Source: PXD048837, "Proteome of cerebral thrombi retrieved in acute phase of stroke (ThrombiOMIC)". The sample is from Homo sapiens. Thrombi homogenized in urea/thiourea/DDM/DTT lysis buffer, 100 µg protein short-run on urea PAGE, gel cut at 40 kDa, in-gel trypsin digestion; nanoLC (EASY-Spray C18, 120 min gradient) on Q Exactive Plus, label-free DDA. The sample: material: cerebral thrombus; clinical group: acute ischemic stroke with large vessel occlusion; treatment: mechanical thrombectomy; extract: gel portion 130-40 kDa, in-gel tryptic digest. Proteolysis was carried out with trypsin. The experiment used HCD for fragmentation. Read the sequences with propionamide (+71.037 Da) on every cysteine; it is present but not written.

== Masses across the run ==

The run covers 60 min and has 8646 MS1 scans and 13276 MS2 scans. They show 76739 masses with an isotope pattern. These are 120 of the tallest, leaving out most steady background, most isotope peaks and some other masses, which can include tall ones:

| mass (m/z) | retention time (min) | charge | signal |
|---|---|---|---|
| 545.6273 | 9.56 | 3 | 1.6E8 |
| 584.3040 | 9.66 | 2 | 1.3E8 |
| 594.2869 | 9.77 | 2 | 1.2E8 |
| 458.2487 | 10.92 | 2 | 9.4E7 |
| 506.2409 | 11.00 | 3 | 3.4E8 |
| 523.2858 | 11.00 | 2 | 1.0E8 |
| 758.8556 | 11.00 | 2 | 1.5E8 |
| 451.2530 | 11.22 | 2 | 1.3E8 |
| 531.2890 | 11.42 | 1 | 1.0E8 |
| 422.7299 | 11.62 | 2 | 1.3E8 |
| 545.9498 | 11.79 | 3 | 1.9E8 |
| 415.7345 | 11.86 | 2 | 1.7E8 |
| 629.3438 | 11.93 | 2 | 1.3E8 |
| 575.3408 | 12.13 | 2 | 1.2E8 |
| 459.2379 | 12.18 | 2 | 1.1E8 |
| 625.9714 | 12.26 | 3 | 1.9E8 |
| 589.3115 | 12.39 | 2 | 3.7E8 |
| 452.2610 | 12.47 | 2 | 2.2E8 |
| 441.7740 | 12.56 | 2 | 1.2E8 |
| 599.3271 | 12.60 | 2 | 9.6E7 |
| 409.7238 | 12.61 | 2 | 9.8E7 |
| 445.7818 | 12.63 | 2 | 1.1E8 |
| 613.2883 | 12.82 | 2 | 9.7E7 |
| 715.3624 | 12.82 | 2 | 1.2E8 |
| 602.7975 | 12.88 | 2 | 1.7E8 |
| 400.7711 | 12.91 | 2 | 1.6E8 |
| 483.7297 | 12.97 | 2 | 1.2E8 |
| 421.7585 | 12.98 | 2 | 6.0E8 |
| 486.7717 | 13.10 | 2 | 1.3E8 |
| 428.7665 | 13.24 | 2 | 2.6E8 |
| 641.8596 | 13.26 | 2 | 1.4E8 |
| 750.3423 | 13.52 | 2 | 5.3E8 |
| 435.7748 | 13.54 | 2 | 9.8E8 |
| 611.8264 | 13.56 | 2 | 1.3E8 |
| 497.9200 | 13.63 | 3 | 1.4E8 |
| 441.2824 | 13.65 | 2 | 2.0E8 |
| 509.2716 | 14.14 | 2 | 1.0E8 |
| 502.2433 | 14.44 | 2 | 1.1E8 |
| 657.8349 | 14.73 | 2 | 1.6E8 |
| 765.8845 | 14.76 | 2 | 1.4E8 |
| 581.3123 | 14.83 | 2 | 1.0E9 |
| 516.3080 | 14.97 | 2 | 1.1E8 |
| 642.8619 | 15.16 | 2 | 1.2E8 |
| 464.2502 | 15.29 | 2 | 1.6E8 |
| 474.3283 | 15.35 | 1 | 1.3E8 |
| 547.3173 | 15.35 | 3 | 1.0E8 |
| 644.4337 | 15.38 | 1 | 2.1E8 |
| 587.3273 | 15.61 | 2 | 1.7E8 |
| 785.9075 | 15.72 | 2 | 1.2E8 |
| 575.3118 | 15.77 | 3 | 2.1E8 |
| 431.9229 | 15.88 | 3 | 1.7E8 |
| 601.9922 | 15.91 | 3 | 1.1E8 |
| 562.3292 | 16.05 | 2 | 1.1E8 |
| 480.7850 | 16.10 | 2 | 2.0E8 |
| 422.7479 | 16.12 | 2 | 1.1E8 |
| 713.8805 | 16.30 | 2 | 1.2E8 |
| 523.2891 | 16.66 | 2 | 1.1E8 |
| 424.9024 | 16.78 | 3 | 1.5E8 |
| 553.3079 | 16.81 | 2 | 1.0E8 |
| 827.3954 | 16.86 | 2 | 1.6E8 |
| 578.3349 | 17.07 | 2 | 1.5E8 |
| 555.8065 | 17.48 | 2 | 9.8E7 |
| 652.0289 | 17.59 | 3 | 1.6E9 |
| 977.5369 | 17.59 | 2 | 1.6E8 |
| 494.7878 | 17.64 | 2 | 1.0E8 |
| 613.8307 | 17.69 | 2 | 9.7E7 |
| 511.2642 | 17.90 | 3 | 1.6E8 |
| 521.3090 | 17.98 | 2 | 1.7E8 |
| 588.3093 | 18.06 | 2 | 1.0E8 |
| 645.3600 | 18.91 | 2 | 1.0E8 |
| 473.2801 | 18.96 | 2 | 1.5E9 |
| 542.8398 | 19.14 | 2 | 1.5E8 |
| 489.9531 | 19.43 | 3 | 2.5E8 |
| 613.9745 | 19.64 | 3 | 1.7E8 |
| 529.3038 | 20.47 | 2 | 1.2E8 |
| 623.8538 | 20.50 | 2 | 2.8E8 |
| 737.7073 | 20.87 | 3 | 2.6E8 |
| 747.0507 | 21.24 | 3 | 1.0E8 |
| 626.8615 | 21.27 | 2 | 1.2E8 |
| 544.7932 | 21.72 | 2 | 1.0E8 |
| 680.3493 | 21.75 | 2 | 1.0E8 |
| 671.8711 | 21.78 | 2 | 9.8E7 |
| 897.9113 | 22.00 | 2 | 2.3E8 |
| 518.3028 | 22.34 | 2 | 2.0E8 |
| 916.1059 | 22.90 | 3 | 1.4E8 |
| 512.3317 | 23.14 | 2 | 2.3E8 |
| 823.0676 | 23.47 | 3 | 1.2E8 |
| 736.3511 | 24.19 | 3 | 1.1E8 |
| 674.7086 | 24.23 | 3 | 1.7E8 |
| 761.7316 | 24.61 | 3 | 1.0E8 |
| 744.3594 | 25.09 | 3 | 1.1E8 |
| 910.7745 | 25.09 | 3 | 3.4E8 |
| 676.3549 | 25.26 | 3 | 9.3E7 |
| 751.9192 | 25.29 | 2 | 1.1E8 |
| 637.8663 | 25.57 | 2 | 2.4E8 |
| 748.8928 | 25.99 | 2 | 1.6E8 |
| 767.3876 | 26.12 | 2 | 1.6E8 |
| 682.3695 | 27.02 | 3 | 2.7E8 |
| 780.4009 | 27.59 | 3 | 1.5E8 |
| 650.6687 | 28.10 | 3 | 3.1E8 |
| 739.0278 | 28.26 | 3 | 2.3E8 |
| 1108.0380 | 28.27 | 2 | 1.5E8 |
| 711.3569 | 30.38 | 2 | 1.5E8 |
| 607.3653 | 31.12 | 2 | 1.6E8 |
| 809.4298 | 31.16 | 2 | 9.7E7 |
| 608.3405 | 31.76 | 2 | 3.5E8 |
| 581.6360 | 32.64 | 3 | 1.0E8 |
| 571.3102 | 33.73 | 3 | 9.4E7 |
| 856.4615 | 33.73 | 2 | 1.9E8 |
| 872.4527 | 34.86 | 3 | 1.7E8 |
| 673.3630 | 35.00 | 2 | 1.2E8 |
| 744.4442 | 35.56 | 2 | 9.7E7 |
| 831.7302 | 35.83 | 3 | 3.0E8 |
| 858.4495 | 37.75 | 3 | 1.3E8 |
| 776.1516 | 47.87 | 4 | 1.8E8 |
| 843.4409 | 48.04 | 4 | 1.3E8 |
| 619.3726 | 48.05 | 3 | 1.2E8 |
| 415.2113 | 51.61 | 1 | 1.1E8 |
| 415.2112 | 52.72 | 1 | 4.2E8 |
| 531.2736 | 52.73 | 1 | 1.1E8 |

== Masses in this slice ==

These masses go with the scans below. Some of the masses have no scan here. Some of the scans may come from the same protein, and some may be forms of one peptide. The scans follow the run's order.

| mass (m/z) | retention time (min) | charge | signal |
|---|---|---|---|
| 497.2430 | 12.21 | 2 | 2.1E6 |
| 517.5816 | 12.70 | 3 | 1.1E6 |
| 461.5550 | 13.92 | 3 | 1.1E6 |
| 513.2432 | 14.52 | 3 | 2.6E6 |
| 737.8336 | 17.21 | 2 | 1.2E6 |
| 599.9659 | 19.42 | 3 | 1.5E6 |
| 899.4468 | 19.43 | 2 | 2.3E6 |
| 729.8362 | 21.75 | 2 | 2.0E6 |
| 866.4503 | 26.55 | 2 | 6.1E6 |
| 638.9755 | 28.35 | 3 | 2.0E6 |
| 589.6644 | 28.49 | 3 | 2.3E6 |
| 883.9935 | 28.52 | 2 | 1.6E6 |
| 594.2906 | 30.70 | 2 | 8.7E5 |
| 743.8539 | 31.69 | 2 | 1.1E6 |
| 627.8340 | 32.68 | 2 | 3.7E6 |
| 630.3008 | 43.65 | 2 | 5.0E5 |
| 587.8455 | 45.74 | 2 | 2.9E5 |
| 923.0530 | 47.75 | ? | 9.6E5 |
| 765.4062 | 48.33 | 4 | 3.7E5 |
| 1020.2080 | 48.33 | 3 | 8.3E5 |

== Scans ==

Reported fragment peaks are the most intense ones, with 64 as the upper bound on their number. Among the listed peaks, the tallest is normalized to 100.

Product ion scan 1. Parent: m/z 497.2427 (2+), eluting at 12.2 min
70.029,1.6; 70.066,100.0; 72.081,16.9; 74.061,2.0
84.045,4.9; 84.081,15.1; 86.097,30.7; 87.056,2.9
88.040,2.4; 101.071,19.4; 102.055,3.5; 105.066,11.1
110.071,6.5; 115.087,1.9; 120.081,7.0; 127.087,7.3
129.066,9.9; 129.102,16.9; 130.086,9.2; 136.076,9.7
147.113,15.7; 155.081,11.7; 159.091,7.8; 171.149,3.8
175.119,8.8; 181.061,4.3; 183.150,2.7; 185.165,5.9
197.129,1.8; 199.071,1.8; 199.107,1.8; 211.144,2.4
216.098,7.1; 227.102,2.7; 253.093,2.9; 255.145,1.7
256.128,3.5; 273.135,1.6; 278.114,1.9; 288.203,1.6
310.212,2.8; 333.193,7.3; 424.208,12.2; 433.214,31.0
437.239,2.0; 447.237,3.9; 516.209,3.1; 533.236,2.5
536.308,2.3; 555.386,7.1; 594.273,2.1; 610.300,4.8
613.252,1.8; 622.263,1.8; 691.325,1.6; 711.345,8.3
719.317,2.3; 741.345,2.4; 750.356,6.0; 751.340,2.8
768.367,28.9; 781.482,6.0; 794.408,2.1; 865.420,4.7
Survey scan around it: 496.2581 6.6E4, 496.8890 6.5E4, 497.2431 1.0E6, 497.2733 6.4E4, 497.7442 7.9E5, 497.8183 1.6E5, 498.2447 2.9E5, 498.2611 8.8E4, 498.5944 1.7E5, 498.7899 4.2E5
Candidate sequences: {"GAPGTYNWK": "99%"}
What each peak is: 70.066 (Imm-P), 74.061 (Imm-T), 84.081 (Imm-K-NH3), 87.056 (Imm-N), 101.071 (a2), 127.087 (internal PG-CO), 129.066 (b2), 129.102 (y1-H2O), 130.086 (y1-NH3), 136.076 (Imm-Y), 147.113 (y1), 155.081 (internal PG), 159.091 (Imm-W), 256.128 (internal PGT), 278.114 (internal YN), 333.193 (y2), 424.208 (y7-H2O++), 433.214 (y7++), 447.237 (y3), 533.236 (internal PGTYN), 610.300 (y4), 711.345 (y5), 719.317 (internal PGTYNW), 750.356 (y6-H2O), 751.340 (y6-NH3), 768.367 (y6), 865.420 (y7)

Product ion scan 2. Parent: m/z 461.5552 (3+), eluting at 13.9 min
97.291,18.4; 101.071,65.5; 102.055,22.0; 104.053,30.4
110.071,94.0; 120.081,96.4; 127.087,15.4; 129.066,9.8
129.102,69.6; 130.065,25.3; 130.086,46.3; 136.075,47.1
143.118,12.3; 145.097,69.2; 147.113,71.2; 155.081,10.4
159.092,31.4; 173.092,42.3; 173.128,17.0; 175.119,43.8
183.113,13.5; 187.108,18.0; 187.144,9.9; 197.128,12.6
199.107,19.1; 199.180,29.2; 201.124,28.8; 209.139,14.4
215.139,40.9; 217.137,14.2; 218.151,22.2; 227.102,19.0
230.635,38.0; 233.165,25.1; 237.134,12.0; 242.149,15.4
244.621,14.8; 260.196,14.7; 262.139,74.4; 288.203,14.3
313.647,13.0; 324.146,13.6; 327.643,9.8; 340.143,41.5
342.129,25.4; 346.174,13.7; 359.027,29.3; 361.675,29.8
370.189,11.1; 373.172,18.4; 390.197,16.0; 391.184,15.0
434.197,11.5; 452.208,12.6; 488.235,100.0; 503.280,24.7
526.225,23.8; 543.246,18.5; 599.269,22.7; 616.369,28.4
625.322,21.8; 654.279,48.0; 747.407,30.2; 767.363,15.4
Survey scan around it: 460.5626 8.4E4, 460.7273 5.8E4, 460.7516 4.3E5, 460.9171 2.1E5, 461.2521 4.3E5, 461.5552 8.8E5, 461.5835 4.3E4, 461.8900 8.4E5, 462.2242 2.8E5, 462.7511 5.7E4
Candidate sequences: {"AMHWQLQPEDK": "99%"}
What each peak is: 101.071 (Imm-Q), 102.055 (Imm-E), 104.053 (Imm-M), 110.071 (Imm-H), 129.102 (y1-H2O), 130.086 (y1-NH3), 147.113 (y1), 159.092 (Imm-W), 244.621 (y4++), 262.139 (y2), 327.643 (b5++), 340.143 (b3), 342.129 (internal PED), 373.172 (y3-H2O), 391.184 (y3), 488.235 (y4), 526.225 (b4), 599.269 (y5-NH3), 654.279 (b5), 767.363 (b6)

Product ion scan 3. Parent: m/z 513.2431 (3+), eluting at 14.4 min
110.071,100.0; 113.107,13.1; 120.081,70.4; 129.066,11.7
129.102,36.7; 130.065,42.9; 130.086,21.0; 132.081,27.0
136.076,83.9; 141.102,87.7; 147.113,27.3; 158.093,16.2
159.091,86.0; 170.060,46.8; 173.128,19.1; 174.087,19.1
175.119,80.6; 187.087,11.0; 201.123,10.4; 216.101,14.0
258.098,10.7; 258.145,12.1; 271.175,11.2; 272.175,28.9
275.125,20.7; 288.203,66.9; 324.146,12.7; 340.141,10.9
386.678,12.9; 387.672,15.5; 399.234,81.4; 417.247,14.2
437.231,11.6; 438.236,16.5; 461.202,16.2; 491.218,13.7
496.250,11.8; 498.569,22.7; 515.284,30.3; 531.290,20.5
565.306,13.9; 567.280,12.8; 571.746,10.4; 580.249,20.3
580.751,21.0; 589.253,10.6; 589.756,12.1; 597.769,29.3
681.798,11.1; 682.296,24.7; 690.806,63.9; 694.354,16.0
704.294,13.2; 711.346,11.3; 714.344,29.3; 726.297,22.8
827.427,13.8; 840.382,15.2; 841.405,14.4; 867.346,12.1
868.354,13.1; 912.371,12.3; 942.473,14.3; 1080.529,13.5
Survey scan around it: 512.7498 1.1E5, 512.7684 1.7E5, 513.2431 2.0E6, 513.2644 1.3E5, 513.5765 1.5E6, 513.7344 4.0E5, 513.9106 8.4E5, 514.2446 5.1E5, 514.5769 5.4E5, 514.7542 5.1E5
Candidate sequences: no reliable match

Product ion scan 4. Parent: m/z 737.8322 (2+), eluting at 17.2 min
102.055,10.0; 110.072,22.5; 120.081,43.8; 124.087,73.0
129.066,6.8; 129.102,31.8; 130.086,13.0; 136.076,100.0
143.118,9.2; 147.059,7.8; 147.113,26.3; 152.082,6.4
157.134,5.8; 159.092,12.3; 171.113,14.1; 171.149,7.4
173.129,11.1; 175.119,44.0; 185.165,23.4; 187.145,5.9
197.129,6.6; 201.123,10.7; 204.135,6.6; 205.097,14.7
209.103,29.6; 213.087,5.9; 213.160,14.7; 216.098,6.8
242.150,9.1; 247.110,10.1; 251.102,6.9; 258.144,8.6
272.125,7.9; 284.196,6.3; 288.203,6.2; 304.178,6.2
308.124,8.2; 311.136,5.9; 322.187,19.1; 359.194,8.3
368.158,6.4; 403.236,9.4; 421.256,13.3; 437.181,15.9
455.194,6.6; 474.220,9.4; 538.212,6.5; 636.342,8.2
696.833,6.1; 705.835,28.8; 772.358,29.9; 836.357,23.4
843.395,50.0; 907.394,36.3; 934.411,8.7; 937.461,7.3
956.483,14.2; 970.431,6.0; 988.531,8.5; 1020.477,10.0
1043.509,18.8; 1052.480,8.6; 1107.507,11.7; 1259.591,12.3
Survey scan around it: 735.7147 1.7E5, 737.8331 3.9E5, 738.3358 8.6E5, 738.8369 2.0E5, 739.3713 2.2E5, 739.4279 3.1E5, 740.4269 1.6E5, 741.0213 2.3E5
Candidate sequences: {"FGYSIAGNM[Oxidation]DLDR": "99%"}
What each peak is: 120.081 (Imm-F), 136.076 (Imm-Y), 175.119 (y1), 205.097 (b2), 242.150 (internal IAG), 308.124 (internal GYS), 368.158 (b3), 437.181 (b4-H2O), 455.194 (b4), 705.835 (p-CH4SO++), 772.358 (y7-CH4SO), 836.357 (y7), 843.395 (y8-CH4SO), 907.394 (y8), 956.483 (y9-CH4SO), 1020.477 (y9), 1043.509 (y10-CH4SO), 1107.507 (y10)

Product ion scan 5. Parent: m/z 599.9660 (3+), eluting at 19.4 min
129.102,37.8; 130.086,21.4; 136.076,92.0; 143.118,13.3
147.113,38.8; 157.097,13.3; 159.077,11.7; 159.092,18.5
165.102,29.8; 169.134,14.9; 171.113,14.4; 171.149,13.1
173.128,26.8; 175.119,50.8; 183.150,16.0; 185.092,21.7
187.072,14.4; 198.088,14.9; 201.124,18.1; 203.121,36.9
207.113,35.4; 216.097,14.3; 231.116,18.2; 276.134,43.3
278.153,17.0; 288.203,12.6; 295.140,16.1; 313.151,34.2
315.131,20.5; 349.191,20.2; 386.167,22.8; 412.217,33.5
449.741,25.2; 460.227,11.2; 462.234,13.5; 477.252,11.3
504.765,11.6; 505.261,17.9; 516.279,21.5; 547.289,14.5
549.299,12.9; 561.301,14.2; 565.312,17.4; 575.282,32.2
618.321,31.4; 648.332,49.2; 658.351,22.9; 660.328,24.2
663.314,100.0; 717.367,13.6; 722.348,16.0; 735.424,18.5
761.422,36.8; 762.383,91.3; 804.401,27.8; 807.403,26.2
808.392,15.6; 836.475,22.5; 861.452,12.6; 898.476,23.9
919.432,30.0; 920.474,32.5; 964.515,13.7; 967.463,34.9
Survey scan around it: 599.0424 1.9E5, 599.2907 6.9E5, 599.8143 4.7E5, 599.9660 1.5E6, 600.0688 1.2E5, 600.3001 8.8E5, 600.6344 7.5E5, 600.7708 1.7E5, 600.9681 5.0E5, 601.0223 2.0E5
Candidate sequences: {"PSQVYFGGTVVGEQAMK": "99%"}
What each peak is: 129.102 (y1-H2O), 130.086 (y1-NH3), 136.076 (Imm-Y), 147.113 (y1), 157.097 (a2), 185.092 (b2), 198.088 (internal GGT-H2O), 216.097 (internal GGT), 278.153 (y2), 295.140 (b3-H2O), 313.151 (b3), 315.131 (internal GEQ), 349.191 (y3), 386.167 (internal GEQA), 412.217 (b4), 460.227 (y4-NH3), 477.252 (y4), 547.289 (a5), 575.282 (b5), 663.314 (y6), 722.348 (b6), 762.383 (y7), 807.403 (y15++), 861.452 (y8), 919.432 (b9-H2O)

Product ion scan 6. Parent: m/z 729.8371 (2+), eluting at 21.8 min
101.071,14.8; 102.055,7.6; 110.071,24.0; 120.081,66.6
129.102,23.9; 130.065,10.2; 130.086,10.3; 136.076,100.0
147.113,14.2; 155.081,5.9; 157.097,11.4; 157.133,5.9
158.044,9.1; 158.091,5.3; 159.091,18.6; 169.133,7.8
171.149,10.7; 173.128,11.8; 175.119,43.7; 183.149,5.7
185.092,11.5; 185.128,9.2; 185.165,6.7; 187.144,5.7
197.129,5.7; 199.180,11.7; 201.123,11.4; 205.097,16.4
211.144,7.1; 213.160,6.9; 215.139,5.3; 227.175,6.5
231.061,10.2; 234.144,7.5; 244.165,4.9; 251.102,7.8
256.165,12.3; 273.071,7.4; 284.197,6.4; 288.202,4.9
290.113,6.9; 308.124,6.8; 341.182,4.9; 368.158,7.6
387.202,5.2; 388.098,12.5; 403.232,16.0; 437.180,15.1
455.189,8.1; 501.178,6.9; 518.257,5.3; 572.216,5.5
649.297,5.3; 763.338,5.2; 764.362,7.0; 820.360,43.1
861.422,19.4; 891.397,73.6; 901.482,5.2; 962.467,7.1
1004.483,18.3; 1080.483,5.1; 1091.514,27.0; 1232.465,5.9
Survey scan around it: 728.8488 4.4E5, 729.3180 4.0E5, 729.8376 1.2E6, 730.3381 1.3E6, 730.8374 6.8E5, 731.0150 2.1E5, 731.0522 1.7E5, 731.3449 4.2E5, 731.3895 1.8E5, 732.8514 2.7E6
Relative to scan 4, this peptide measures about 15.99 Da lighter. Recurring here: that scan's b2, b3, b4 and y1. Moved by the same mass: that scan's y7 to 820.360, y8 to 891.397, y9 to 1004.483, y10 to 1091.514.
Candidate sequences: {"FGYSIAGNMDLDR": "99%"}
What each peak is: 120.081 (Imm-F), 136.076 (Imm-Y), 157.133 (internal IA-CO), 158.091 (y1-NH3), 173.128 (internal SI-CO), 175.119 (y1), 185.128 (internal IA), 201.123 (internal SI), 205.097 (b2), 251.102 (internal YS), 290.113 (internal GYS-H2O), 308.124 (internal GYS), 368.158 (b3), 403.232 (y3), 437.180 (b4-H2O), 455.189 (b4), 518.257 (y4), 649.297 (y5), 763.338 (y6), 820.360 (y7), 891.397 (y8), 1004.483 (y9), 1091.514 (y10)

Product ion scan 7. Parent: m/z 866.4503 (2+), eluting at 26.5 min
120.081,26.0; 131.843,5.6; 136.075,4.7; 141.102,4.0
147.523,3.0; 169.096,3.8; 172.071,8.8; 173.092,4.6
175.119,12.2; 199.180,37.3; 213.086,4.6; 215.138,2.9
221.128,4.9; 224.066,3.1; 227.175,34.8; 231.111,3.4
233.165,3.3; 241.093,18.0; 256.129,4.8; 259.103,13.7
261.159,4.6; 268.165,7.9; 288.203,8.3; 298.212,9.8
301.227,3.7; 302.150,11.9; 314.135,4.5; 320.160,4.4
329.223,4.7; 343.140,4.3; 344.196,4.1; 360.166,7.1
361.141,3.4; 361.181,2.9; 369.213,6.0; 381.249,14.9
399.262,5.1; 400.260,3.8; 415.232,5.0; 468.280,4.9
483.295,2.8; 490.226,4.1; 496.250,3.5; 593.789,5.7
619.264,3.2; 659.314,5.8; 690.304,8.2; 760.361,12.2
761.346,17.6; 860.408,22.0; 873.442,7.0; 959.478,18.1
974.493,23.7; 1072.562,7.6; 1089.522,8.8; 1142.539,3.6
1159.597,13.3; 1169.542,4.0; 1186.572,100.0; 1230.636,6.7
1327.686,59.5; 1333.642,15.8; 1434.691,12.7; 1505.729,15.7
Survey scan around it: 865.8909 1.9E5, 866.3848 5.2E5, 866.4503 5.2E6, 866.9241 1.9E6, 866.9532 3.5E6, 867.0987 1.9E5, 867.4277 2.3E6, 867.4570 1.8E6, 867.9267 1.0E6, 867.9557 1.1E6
Candidate sequences: {"LIATFPDTLTYSAYR": "99%"}
What each peak is: 120.081 (Imm-F), 136.075 (Imm-Y), 173.092 (internal AT), 175.119 (y1), 199.180 (a2), 213.086 (internal PD), 215.138 (internal TL), 227.175 (b2), 298.212 (b3), 302.150 (internal ATF-H2O), 314.135 (internal PDT), 320.160 (internal ATF), 381.249 (b4-H2O), 399.262 (b4), 496.250 (y4), 593.789 (y10++), 659.314 (y5), 760.361 (y6), 873.442 (y7), 974.493 (y8), 1089.522 (y9), 1169.542 (y10-NH3), 1186.572 (y10), 1333.642 (y11), 1434.691 (y12), 1505.729 (y13)
Further peaks fit a co-eluting peptide: GNSFPASLVVAAEEGER, charge 2, m/z 866.93; its peaks: 172.071 (b2), 259.103 (b3), 361.181 (y3), 490.226 (y4), 619.264 (y5), 690.304 (y6), 761.346 (y7), 860.408 (y8), 959.478 (y9), 1072.562 (y10), 1159.597 (y11), 1230.636 (y12), 1327.686 (y13)

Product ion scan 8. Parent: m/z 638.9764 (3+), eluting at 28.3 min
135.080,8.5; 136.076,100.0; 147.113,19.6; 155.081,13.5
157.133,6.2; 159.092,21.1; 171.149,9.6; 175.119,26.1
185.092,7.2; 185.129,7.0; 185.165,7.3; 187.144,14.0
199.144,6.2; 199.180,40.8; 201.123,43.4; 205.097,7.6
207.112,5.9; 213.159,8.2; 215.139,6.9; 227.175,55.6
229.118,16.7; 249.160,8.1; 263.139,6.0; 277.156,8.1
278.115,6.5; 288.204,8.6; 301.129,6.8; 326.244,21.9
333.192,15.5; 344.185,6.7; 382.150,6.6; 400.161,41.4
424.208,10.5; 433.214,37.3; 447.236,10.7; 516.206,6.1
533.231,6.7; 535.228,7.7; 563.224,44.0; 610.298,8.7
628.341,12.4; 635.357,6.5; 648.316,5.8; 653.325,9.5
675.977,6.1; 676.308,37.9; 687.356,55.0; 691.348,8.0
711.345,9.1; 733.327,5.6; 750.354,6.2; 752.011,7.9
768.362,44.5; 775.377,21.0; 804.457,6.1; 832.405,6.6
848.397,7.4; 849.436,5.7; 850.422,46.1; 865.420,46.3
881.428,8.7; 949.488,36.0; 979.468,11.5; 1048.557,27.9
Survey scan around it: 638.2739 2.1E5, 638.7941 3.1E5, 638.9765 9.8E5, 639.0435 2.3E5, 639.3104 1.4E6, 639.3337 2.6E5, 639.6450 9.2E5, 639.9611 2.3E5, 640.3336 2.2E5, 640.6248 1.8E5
Relative to scan 1, the neutral mass is about 921.44 Da heavier. Recurring here: scan 1's y1, y2, y3, y4, y5, y6, y7 and y7++.
Candidate sequences: {"DFHYIVFGAPGTYNWK": "99%"}
What each peak is: 136.076 (Imm-Y), 147.113 (y1), 155.081 (internal PG), 159.092 (Imm-W), 185.165 (internal IV-CO), 205.097 (internal FG), 213.159 (internal IV), 249.160 (internal YI-CO), 277.156 (internal YI), 278.115 (internal YN), 301.129 (internal HY), 333.192 (y2), 382.150 (b3-H2O), 400.161 (b3), 424.208 (y7-H2O++), 433.214 (y7++), 447.236 (y3), 533.231 (internal PGTYN), 535.228 (a4), 563.224 (b4), 610.298 (y4), 648.316 (a5), 676.308 (b5), 711.345 (y5), 750.354 (y6-H2O), 768.362 (y6), 775.377 (b6), 848.397 (y7-NH3), 865.420 (y7), 979.468 (b8)
Further peaks fit a co-eluting peptide: LLVVYPWTQR, charge 2, m/z 637.87; its peaks: 175.119 (y1), 227.175 (b2), 326.244 (b3), 687.356 (y5), 850.422 (y6), 949.488 (y7), 1048.557 (y8)

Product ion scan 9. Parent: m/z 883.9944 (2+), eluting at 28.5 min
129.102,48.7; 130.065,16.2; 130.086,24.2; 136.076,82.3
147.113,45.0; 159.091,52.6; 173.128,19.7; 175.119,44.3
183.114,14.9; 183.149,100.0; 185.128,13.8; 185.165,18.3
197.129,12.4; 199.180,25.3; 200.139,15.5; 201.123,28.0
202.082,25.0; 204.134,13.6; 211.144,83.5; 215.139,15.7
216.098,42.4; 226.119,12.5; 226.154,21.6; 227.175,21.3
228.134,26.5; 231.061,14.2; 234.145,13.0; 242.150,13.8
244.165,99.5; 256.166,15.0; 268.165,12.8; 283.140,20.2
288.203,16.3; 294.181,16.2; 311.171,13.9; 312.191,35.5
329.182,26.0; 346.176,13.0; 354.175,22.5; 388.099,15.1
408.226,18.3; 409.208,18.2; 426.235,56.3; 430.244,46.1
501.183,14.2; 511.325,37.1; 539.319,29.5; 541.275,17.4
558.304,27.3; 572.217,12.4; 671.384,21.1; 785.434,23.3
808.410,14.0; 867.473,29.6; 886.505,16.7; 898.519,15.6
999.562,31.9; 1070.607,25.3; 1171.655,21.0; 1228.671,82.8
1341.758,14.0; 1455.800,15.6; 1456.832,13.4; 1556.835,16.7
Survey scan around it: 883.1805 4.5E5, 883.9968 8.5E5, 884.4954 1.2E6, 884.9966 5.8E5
Candidate sequences: {"PLTNLGTATLNIQWPK": "99%"}
What each peak is: 129.102 (y1-H2O), 130.086 (y1-NH3), 147.113 (y1), 159.091 (Imm-W), 183.149 (a2), 197.129 (internal LT-H2O), 200.139 (internal NL-CO), 211.144 (b2), 215.139 (internal LT), 216.098 (internal TN), 226.154 (y2-H2O), 228.134 (internal NL), 242.150 (internal IQ), 244.165 (y2), 294.181 (b3-H2O), 311.171 (internal LTN-H2O), 312.191 (b3), 329.182 (internal LTN), 408.226 (b4-H2O), 409.208 (b4-NH3), 426.235 (b4), 430.244 (y3), 511.325 (a5), 539.319 (b5), 541.275 (y4-NH3), 558.304 (y4), 671.384 (y5), 785.434 (y6), 898.519 (y7), 999.562 (y8), 1070.607 (y9), 1171.655 (y10), 1228.671 (y11), 1341.758 (y12), 1455.800 (y13), 1556.835 (y14)

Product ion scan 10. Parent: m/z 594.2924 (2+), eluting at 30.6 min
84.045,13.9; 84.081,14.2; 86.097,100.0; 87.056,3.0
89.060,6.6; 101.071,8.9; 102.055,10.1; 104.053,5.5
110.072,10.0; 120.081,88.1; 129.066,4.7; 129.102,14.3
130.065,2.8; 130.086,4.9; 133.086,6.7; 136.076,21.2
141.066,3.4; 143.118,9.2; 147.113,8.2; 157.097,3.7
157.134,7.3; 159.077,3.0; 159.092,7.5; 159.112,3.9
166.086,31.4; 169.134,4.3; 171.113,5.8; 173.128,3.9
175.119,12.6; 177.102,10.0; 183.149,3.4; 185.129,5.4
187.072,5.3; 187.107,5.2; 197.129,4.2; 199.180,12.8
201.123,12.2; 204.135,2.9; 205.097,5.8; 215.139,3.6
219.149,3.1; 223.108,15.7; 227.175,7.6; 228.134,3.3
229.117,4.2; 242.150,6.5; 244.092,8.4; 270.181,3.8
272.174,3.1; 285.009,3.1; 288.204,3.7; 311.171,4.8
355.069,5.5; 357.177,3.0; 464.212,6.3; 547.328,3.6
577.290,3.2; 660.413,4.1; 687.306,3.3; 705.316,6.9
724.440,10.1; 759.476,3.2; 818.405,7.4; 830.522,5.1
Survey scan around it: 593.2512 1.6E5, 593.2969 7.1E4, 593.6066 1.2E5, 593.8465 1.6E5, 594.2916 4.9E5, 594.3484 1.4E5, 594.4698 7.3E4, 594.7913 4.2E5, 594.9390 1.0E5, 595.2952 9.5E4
Candidate sequences: {"KYGDPGSLFGF": "75%"}
What each peak is: 84.081 (Imm-K-NH3), 86.097 (Imm-L/I), 120.081 (Imm-F), 136.076 (Imm-Y), 166.086 (y1), 173.128 (internal SL-CO), 201.123 (internal SL), 205.097 (y2-H2O), 223.108 (y2), 464.212 (b4), 687.306 (b7-H2O), 705.316 (b7), 818.405 (b8)

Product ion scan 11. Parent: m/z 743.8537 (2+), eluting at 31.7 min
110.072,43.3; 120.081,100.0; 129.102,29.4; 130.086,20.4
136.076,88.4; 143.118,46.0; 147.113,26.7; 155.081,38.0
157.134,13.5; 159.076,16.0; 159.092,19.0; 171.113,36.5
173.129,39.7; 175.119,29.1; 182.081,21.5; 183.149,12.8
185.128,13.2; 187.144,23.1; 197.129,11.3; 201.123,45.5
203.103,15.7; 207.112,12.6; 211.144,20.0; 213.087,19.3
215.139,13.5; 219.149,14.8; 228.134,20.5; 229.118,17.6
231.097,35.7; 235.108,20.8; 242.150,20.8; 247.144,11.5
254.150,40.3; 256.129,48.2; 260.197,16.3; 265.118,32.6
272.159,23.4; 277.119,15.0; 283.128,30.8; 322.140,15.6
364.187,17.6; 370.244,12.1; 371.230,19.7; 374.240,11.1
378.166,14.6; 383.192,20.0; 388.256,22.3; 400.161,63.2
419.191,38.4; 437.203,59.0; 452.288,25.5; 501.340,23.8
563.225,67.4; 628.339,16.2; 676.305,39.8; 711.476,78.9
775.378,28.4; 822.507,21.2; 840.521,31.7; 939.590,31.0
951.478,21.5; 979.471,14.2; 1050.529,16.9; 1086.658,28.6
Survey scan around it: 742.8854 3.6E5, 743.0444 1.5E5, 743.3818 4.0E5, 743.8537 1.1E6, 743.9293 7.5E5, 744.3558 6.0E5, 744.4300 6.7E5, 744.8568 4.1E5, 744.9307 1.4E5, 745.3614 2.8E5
Relative to scan 8, the neutral mass is about 428.21 Da lighter. Recurring here: scan 8's b3, b4, b5, b6 and b8. Shifted by that mass: that scan's y4 to 182.081 (y1 here), y5 to 283.128 (y2 here), y7 to 437.203 (y4 here).
Candidate sequences: {"DFHYIVFGAPGTY": "99%"}
What each peak is: 110.072 (Imm-H), 120.081 (Imm-F), 136.076 (Imm-Y), 182.081 (y1), 235.108 (a2), 256.129 (internal PGT), 265.118 (y2-H2O), 283.128 (y2), 322.140 (y3-H2O), 400.161 (b3), 419.191 (y4-H2O), 437.203 (y4), 563.225 (b4), 676.305 (b5), 775.378 (b6), 951.478 (a8), 979.471 (b8)

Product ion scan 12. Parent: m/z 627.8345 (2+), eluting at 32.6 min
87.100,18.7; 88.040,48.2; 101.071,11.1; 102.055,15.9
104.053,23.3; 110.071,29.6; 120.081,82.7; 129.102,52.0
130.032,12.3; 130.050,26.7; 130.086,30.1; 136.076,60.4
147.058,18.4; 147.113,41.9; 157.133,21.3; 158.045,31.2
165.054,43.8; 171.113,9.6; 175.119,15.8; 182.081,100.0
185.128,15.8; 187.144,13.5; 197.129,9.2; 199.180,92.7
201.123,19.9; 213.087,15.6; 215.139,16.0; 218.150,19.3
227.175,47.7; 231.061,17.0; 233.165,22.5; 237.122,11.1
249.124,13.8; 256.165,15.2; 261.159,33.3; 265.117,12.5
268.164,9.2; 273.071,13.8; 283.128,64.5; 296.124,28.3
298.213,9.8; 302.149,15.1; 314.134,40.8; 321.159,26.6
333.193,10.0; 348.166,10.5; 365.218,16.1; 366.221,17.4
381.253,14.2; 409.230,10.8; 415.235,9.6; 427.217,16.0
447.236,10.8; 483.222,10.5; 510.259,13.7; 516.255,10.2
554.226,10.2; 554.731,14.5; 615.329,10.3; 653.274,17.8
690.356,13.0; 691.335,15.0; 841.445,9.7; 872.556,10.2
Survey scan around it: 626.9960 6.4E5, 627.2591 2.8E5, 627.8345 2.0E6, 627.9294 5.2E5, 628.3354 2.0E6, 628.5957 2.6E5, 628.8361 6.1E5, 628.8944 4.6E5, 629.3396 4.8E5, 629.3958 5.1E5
Against scan 7, this peptide measures about 477.23 Da lighter. Shared peaks include that scan's b2 and b3. Shifted by that mass: scan 7's y5 to 182.081 (y1 here), y6 to 283.128 (y2 here).
Candidate sequences: {"LIATFPDTLTY": "65%"}
What each peak is: 88.040 (Imm-D), 120.081 (Imm-F), 136.076 (Imm-Y), 182.081 (y1), 199.180 (a2), 227.175 (b2), 265.117 (y2-H2O), 283.128 (y2), 296.124 (internal PDT-H2O), 298.213 (b3), 314.134 (internal PDT), 381.253 (b4-H2O), 427.217 (internal PDTL), 691.335 (y6-H2O), 841.445 (b8-H2O)

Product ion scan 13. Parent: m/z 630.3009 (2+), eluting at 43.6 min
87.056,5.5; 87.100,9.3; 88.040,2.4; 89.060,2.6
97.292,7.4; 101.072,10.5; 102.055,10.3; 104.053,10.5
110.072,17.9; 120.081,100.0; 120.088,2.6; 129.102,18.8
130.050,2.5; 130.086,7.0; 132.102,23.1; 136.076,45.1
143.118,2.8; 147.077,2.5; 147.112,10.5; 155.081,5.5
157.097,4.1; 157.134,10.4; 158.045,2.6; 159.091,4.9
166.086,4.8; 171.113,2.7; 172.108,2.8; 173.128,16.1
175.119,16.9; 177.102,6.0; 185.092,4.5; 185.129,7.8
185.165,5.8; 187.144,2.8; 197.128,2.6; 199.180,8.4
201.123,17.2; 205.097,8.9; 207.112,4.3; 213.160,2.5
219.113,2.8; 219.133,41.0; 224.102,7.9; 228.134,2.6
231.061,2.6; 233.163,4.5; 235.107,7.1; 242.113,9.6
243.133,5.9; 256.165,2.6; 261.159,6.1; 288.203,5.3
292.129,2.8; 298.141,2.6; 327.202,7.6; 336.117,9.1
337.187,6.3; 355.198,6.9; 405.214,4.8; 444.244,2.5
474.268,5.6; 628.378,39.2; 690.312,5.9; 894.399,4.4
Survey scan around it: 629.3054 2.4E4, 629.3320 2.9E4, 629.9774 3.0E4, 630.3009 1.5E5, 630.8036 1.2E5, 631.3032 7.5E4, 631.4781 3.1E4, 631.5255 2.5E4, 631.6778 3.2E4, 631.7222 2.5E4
Candidate sequences: {"YGDPGSLFGFSL": "75%"}
What each peak is: 88.040 (Imm-D), 120.081 (Imm-F), 132.102 (y1), 136.076 (Imm-Y), 201.123 (y2-H2O), 219.133 (y2), 224.102 (internal PGS-H2O), 242.113 (internal PGS), 292.129 (internal GFS), 336.117 (b3), 355.198 (internal PGSL), 405.214 (y4-H2O), 690.312 (b7), 894.399 (b9)

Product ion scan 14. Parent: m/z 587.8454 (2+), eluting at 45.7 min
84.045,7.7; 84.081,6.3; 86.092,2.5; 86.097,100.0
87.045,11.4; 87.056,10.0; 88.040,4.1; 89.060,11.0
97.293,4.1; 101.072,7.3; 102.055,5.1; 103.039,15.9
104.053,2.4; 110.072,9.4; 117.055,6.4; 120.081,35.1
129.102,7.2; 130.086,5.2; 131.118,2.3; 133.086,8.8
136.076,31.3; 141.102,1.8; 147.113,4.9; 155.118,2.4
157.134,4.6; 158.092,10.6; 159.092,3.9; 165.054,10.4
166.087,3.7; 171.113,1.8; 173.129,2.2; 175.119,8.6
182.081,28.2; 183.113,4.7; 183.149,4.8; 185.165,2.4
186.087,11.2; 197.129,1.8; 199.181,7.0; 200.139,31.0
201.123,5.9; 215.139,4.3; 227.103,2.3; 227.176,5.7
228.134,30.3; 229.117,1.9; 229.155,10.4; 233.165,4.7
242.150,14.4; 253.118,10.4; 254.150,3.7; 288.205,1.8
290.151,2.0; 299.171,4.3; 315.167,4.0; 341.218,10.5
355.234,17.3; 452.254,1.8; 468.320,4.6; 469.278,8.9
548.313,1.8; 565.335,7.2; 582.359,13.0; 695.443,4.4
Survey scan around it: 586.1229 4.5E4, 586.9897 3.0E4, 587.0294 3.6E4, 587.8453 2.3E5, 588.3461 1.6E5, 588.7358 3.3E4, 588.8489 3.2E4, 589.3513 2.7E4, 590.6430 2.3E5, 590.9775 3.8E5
Candidate sequences: {"NIIQLIINAY": "99%"}
What each peak is: 84.045 (Imm-Q-NH3), 86.097 (Imm-L/I), 87.056 (a1), 101.072 (Imm-Q), 136.076 (Imm-Y), 158.092 (internal NA-CO), 182.081 (y1), 186.087 (internal NA), 199.181 (internal II-CO), 200.139 (a2), 227.176 (internal II), 228.134 (b2), 242.150 (internal IQ), 253.118 (y2), 299.171 (internal INA), 341.218 (b3), 355.234 (internal IIQ), 452.254 (b4-NH3), 468.320 (internal IIQL), 469.278 (b4), 565.335 (b5-NH3), 582.359 (b5), 695.443 (b6)

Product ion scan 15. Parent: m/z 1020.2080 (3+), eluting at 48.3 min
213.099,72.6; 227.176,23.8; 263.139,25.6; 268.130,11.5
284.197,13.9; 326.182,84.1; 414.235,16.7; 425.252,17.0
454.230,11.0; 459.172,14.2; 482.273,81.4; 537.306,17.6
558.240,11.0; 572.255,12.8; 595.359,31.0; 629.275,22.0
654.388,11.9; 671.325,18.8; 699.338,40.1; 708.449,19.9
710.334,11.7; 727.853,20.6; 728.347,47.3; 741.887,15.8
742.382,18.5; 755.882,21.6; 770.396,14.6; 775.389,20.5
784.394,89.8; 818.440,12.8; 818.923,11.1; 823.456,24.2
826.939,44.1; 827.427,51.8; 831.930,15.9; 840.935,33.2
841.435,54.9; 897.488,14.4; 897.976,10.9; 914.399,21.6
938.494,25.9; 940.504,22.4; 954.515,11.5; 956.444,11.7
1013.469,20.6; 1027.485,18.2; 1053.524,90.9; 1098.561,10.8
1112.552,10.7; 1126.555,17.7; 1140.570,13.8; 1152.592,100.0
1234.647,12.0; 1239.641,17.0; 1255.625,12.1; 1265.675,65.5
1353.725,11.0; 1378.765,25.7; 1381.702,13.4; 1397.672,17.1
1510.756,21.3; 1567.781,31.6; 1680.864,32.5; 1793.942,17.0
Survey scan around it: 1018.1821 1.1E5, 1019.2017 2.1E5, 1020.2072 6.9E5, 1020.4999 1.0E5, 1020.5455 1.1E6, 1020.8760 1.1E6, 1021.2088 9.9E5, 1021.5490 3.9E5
Candidate sequences: {"LGPSTVVLDHTGGFEGLLLVDDDLLGVIGH": "99%"}
What each peak is: 213.099 (y2), 227.176 (internal LL), 284.197 (internal GLL), 326.182 (y3), 425.252 (y4), 459.172 (internal DDDL), 482.273 (y5), 537.306 (b6-H2O), 595.359 (y6), 654.388 (b7), 708.449 (y7), 755.882 (b15++), 775.389 (b16-H2O++), 784.394 (b16++), 831.930 (b17-H2O++), 840.935 (b17++), 841.435 (b17++ isotope), 938.494 (y9), 1053.524 (y10), 1152.592 (y11), 1234.647 (b13), 1265.675 (y12), 1353.725 (a14), 1378.765 (y13), 1381.702 (b14), 1510.756 (b15), 1567.781 (b16), 1680.864 (b17), 1793.942 (b18)

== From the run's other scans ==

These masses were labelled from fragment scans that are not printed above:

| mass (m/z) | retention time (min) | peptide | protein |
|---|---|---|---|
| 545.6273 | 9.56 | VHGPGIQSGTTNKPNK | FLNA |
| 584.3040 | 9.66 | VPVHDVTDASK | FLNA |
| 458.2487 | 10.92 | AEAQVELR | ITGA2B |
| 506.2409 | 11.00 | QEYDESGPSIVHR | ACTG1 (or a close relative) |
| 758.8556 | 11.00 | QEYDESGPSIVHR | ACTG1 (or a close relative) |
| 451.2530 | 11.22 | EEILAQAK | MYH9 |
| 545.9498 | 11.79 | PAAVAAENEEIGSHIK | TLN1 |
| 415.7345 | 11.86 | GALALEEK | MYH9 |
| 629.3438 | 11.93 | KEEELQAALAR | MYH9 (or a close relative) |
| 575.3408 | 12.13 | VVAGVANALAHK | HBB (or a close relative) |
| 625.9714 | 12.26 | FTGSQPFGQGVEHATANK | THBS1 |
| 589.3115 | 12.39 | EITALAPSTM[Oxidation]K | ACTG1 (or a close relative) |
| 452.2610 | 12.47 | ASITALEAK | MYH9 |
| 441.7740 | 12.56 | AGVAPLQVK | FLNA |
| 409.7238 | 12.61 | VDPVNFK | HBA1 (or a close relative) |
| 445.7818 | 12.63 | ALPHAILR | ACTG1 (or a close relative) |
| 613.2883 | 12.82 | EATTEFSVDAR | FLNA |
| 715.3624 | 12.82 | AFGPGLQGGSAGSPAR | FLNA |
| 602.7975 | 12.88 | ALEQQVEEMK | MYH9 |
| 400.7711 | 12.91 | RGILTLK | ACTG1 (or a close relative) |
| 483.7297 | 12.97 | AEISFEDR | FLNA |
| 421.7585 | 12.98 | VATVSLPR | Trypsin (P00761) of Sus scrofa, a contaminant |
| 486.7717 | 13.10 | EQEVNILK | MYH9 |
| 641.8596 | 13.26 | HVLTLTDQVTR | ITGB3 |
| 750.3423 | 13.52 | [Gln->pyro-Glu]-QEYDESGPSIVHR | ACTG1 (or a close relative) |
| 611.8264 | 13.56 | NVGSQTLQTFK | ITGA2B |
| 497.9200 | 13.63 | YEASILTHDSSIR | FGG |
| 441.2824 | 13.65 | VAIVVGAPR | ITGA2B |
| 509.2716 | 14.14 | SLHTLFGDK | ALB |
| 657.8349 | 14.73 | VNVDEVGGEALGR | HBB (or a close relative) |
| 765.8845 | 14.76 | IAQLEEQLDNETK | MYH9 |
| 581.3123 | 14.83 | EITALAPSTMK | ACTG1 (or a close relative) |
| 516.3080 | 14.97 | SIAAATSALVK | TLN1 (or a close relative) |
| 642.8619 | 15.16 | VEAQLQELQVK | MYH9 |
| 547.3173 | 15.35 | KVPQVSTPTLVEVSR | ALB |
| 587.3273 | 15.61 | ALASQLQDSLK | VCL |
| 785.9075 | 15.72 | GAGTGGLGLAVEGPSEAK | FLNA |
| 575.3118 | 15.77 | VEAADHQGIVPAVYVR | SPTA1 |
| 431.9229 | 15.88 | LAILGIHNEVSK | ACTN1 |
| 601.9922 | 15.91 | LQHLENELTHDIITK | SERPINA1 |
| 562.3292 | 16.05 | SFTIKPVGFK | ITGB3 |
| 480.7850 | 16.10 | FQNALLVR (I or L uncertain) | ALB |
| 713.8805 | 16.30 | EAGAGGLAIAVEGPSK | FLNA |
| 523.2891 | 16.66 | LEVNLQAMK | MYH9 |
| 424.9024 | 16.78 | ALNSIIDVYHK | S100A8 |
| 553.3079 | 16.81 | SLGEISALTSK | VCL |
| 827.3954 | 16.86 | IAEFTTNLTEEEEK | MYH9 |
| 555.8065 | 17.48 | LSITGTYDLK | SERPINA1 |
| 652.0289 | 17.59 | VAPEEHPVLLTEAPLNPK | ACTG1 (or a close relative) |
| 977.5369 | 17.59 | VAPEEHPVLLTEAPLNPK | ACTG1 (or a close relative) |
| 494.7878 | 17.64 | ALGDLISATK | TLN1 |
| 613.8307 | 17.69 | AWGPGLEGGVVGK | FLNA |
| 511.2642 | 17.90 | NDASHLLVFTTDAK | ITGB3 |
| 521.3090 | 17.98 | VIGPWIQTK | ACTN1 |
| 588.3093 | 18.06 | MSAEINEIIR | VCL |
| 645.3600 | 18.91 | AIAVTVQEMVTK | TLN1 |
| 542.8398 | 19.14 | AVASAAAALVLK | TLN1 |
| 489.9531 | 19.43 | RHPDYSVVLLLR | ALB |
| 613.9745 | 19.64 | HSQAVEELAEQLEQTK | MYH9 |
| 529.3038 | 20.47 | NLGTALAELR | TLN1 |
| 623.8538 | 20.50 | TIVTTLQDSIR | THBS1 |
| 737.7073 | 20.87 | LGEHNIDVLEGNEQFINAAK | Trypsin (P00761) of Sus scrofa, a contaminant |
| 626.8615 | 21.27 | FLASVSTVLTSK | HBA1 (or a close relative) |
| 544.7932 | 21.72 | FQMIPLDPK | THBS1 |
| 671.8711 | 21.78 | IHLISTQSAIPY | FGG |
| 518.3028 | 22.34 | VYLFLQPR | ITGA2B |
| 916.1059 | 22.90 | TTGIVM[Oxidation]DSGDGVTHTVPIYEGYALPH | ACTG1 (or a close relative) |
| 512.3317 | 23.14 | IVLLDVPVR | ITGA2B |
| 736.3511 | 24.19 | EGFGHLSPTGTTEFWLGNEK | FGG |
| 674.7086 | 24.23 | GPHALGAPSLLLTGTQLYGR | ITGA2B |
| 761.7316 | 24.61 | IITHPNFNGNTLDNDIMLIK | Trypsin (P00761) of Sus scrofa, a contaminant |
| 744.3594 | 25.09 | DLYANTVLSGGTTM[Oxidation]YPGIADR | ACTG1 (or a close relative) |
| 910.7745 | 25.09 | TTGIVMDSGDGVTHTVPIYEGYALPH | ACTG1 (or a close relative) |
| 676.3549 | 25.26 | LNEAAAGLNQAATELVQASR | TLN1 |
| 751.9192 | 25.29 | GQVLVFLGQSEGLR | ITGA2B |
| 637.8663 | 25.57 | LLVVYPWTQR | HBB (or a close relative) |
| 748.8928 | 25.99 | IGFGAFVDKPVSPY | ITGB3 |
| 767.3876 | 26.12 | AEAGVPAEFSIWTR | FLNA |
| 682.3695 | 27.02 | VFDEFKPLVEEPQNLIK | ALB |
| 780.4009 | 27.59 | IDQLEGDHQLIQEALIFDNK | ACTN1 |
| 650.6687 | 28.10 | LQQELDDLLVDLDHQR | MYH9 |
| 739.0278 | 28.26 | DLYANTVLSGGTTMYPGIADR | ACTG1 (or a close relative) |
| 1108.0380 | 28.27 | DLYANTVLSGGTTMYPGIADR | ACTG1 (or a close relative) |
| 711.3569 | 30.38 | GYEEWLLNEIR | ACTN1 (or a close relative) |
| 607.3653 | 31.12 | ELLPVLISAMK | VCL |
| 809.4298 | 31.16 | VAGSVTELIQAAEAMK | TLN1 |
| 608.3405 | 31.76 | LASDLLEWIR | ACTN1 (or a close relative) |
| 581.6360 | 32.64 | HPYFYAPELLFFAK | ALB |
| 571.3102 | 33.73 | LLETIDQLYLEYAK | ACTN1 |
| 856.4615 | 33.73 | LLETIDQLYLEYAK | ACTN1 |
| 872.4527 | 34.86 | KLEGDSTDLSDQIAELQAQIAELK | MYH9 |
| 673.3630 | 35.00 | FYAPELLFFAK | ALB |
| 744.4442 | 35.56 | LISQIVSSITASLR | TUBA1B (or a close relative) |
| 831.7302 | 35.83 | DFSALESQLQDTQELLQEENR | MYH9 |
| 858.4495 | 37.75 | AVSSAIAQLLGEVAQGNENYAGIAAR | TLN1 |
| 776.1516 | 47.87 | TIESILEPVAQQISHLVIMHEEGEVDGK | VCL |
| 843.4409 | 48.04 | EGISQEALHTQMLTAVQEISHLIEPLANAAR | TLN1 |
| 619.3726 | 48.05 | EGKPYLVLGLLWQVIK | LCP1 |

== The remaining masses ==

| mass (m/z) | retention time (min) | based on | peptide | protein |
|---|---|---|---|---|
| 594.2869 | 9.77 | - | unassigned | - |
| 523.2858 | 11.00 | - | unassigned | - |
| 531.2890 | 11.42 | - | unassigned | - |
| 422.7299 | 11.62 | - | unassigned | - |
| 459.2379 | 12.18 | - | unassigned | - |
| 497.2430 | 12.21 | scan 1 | GAPGTYNWK | ITGA6 (or a close relative) |
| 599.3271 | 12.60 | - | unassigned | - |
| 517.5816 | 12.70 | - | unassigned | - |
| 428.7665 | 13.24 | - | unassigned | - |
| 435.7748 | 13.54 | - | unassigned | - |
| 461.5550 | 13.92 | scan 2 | AMHWQLQPEDK | ITGA6 |
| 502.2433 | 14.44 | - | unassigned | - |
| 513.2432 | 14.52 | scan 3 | unassigned | - |
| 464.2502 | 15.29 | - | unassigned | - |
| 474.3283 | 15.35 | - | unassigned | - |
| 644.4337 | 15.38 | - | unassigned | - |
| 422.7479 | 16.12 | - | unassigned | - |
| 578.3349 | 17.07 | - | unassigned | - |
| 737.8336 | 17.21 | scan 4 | FGYSIAGNM[Oxidation]DLDR | ITGA6 |
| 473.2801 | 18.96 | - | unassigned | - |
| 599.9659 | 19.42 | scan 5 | PSQVYFGGTVVGEQAMK | ITGA6 |
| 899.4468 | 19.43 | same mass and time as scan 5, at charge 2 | PSQVYFGGTVVGEQAMK | ITGA6 |
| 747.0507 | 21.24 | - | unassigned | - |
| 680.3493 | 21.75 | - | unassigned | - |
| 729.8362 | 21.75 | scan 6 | FGYSIAGNMDLDR | ITGA6 |
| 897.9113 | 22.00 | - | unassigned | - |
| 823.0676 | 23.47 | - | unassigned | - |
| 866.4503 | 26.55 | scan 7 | LIATFPDTLTYSAYR | ITGA6 |
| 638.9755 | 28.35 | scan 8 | DFHYIVFGAPGTYNWK | ITGA6 |
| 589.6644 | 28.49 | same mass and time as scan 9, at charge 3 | PLTNLGTATLNIQWPK | ITGA6 |
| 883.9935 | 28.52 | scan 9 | PLTNLGTATLNIQWPK | ITGA6 |
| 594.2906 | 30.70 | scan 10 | KYGDPGSLFGF (uncertain) | ITGA6, if the peptide is right |
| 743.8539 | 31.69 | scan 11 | DFHYIVFGAPGTY | ITGA6 |
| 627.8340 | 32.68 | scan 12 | LIATFPDTLTY (uncertain) | ITGA6, if the peptide is right |
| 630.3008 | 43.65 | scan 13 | YGDPGSLFGFSL (uncertain) | ITGA6, if the peptide is right |
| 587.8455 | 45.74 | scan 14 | NIIQLIINAY | ITGB5 |
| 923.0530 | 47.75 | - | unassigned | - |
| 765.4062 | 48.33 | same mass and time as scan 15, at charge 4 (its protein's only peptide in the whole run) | LGPSTVVLDHTGGFEGLLLVDDDLLGVIGH | RNF123 (rests on one peptide) |
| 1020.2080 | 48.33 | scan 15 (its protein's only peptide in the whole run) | LGPSTVVLDHTGGFEGLLLVDDDLLGVIGH | RNF123 (rests on one peptide) |
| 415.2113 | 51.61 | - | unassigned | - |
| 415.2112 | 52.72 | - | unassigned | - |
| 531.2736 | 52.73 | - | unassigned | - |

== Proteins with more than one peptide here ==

- Scans 1, 2, 4, 5, 6, 7, 8, 9 and 11: 8 peptides of Integrin alpha-6 (ITGA6, P23229). These scans cover residues 49-59, 199-214, 471-483, 739-753, 844-860 and 881-896 of its 1130 residues. 1 of the peptides could also come from a close relative. Scans 10, 12 and 13 may belong here too.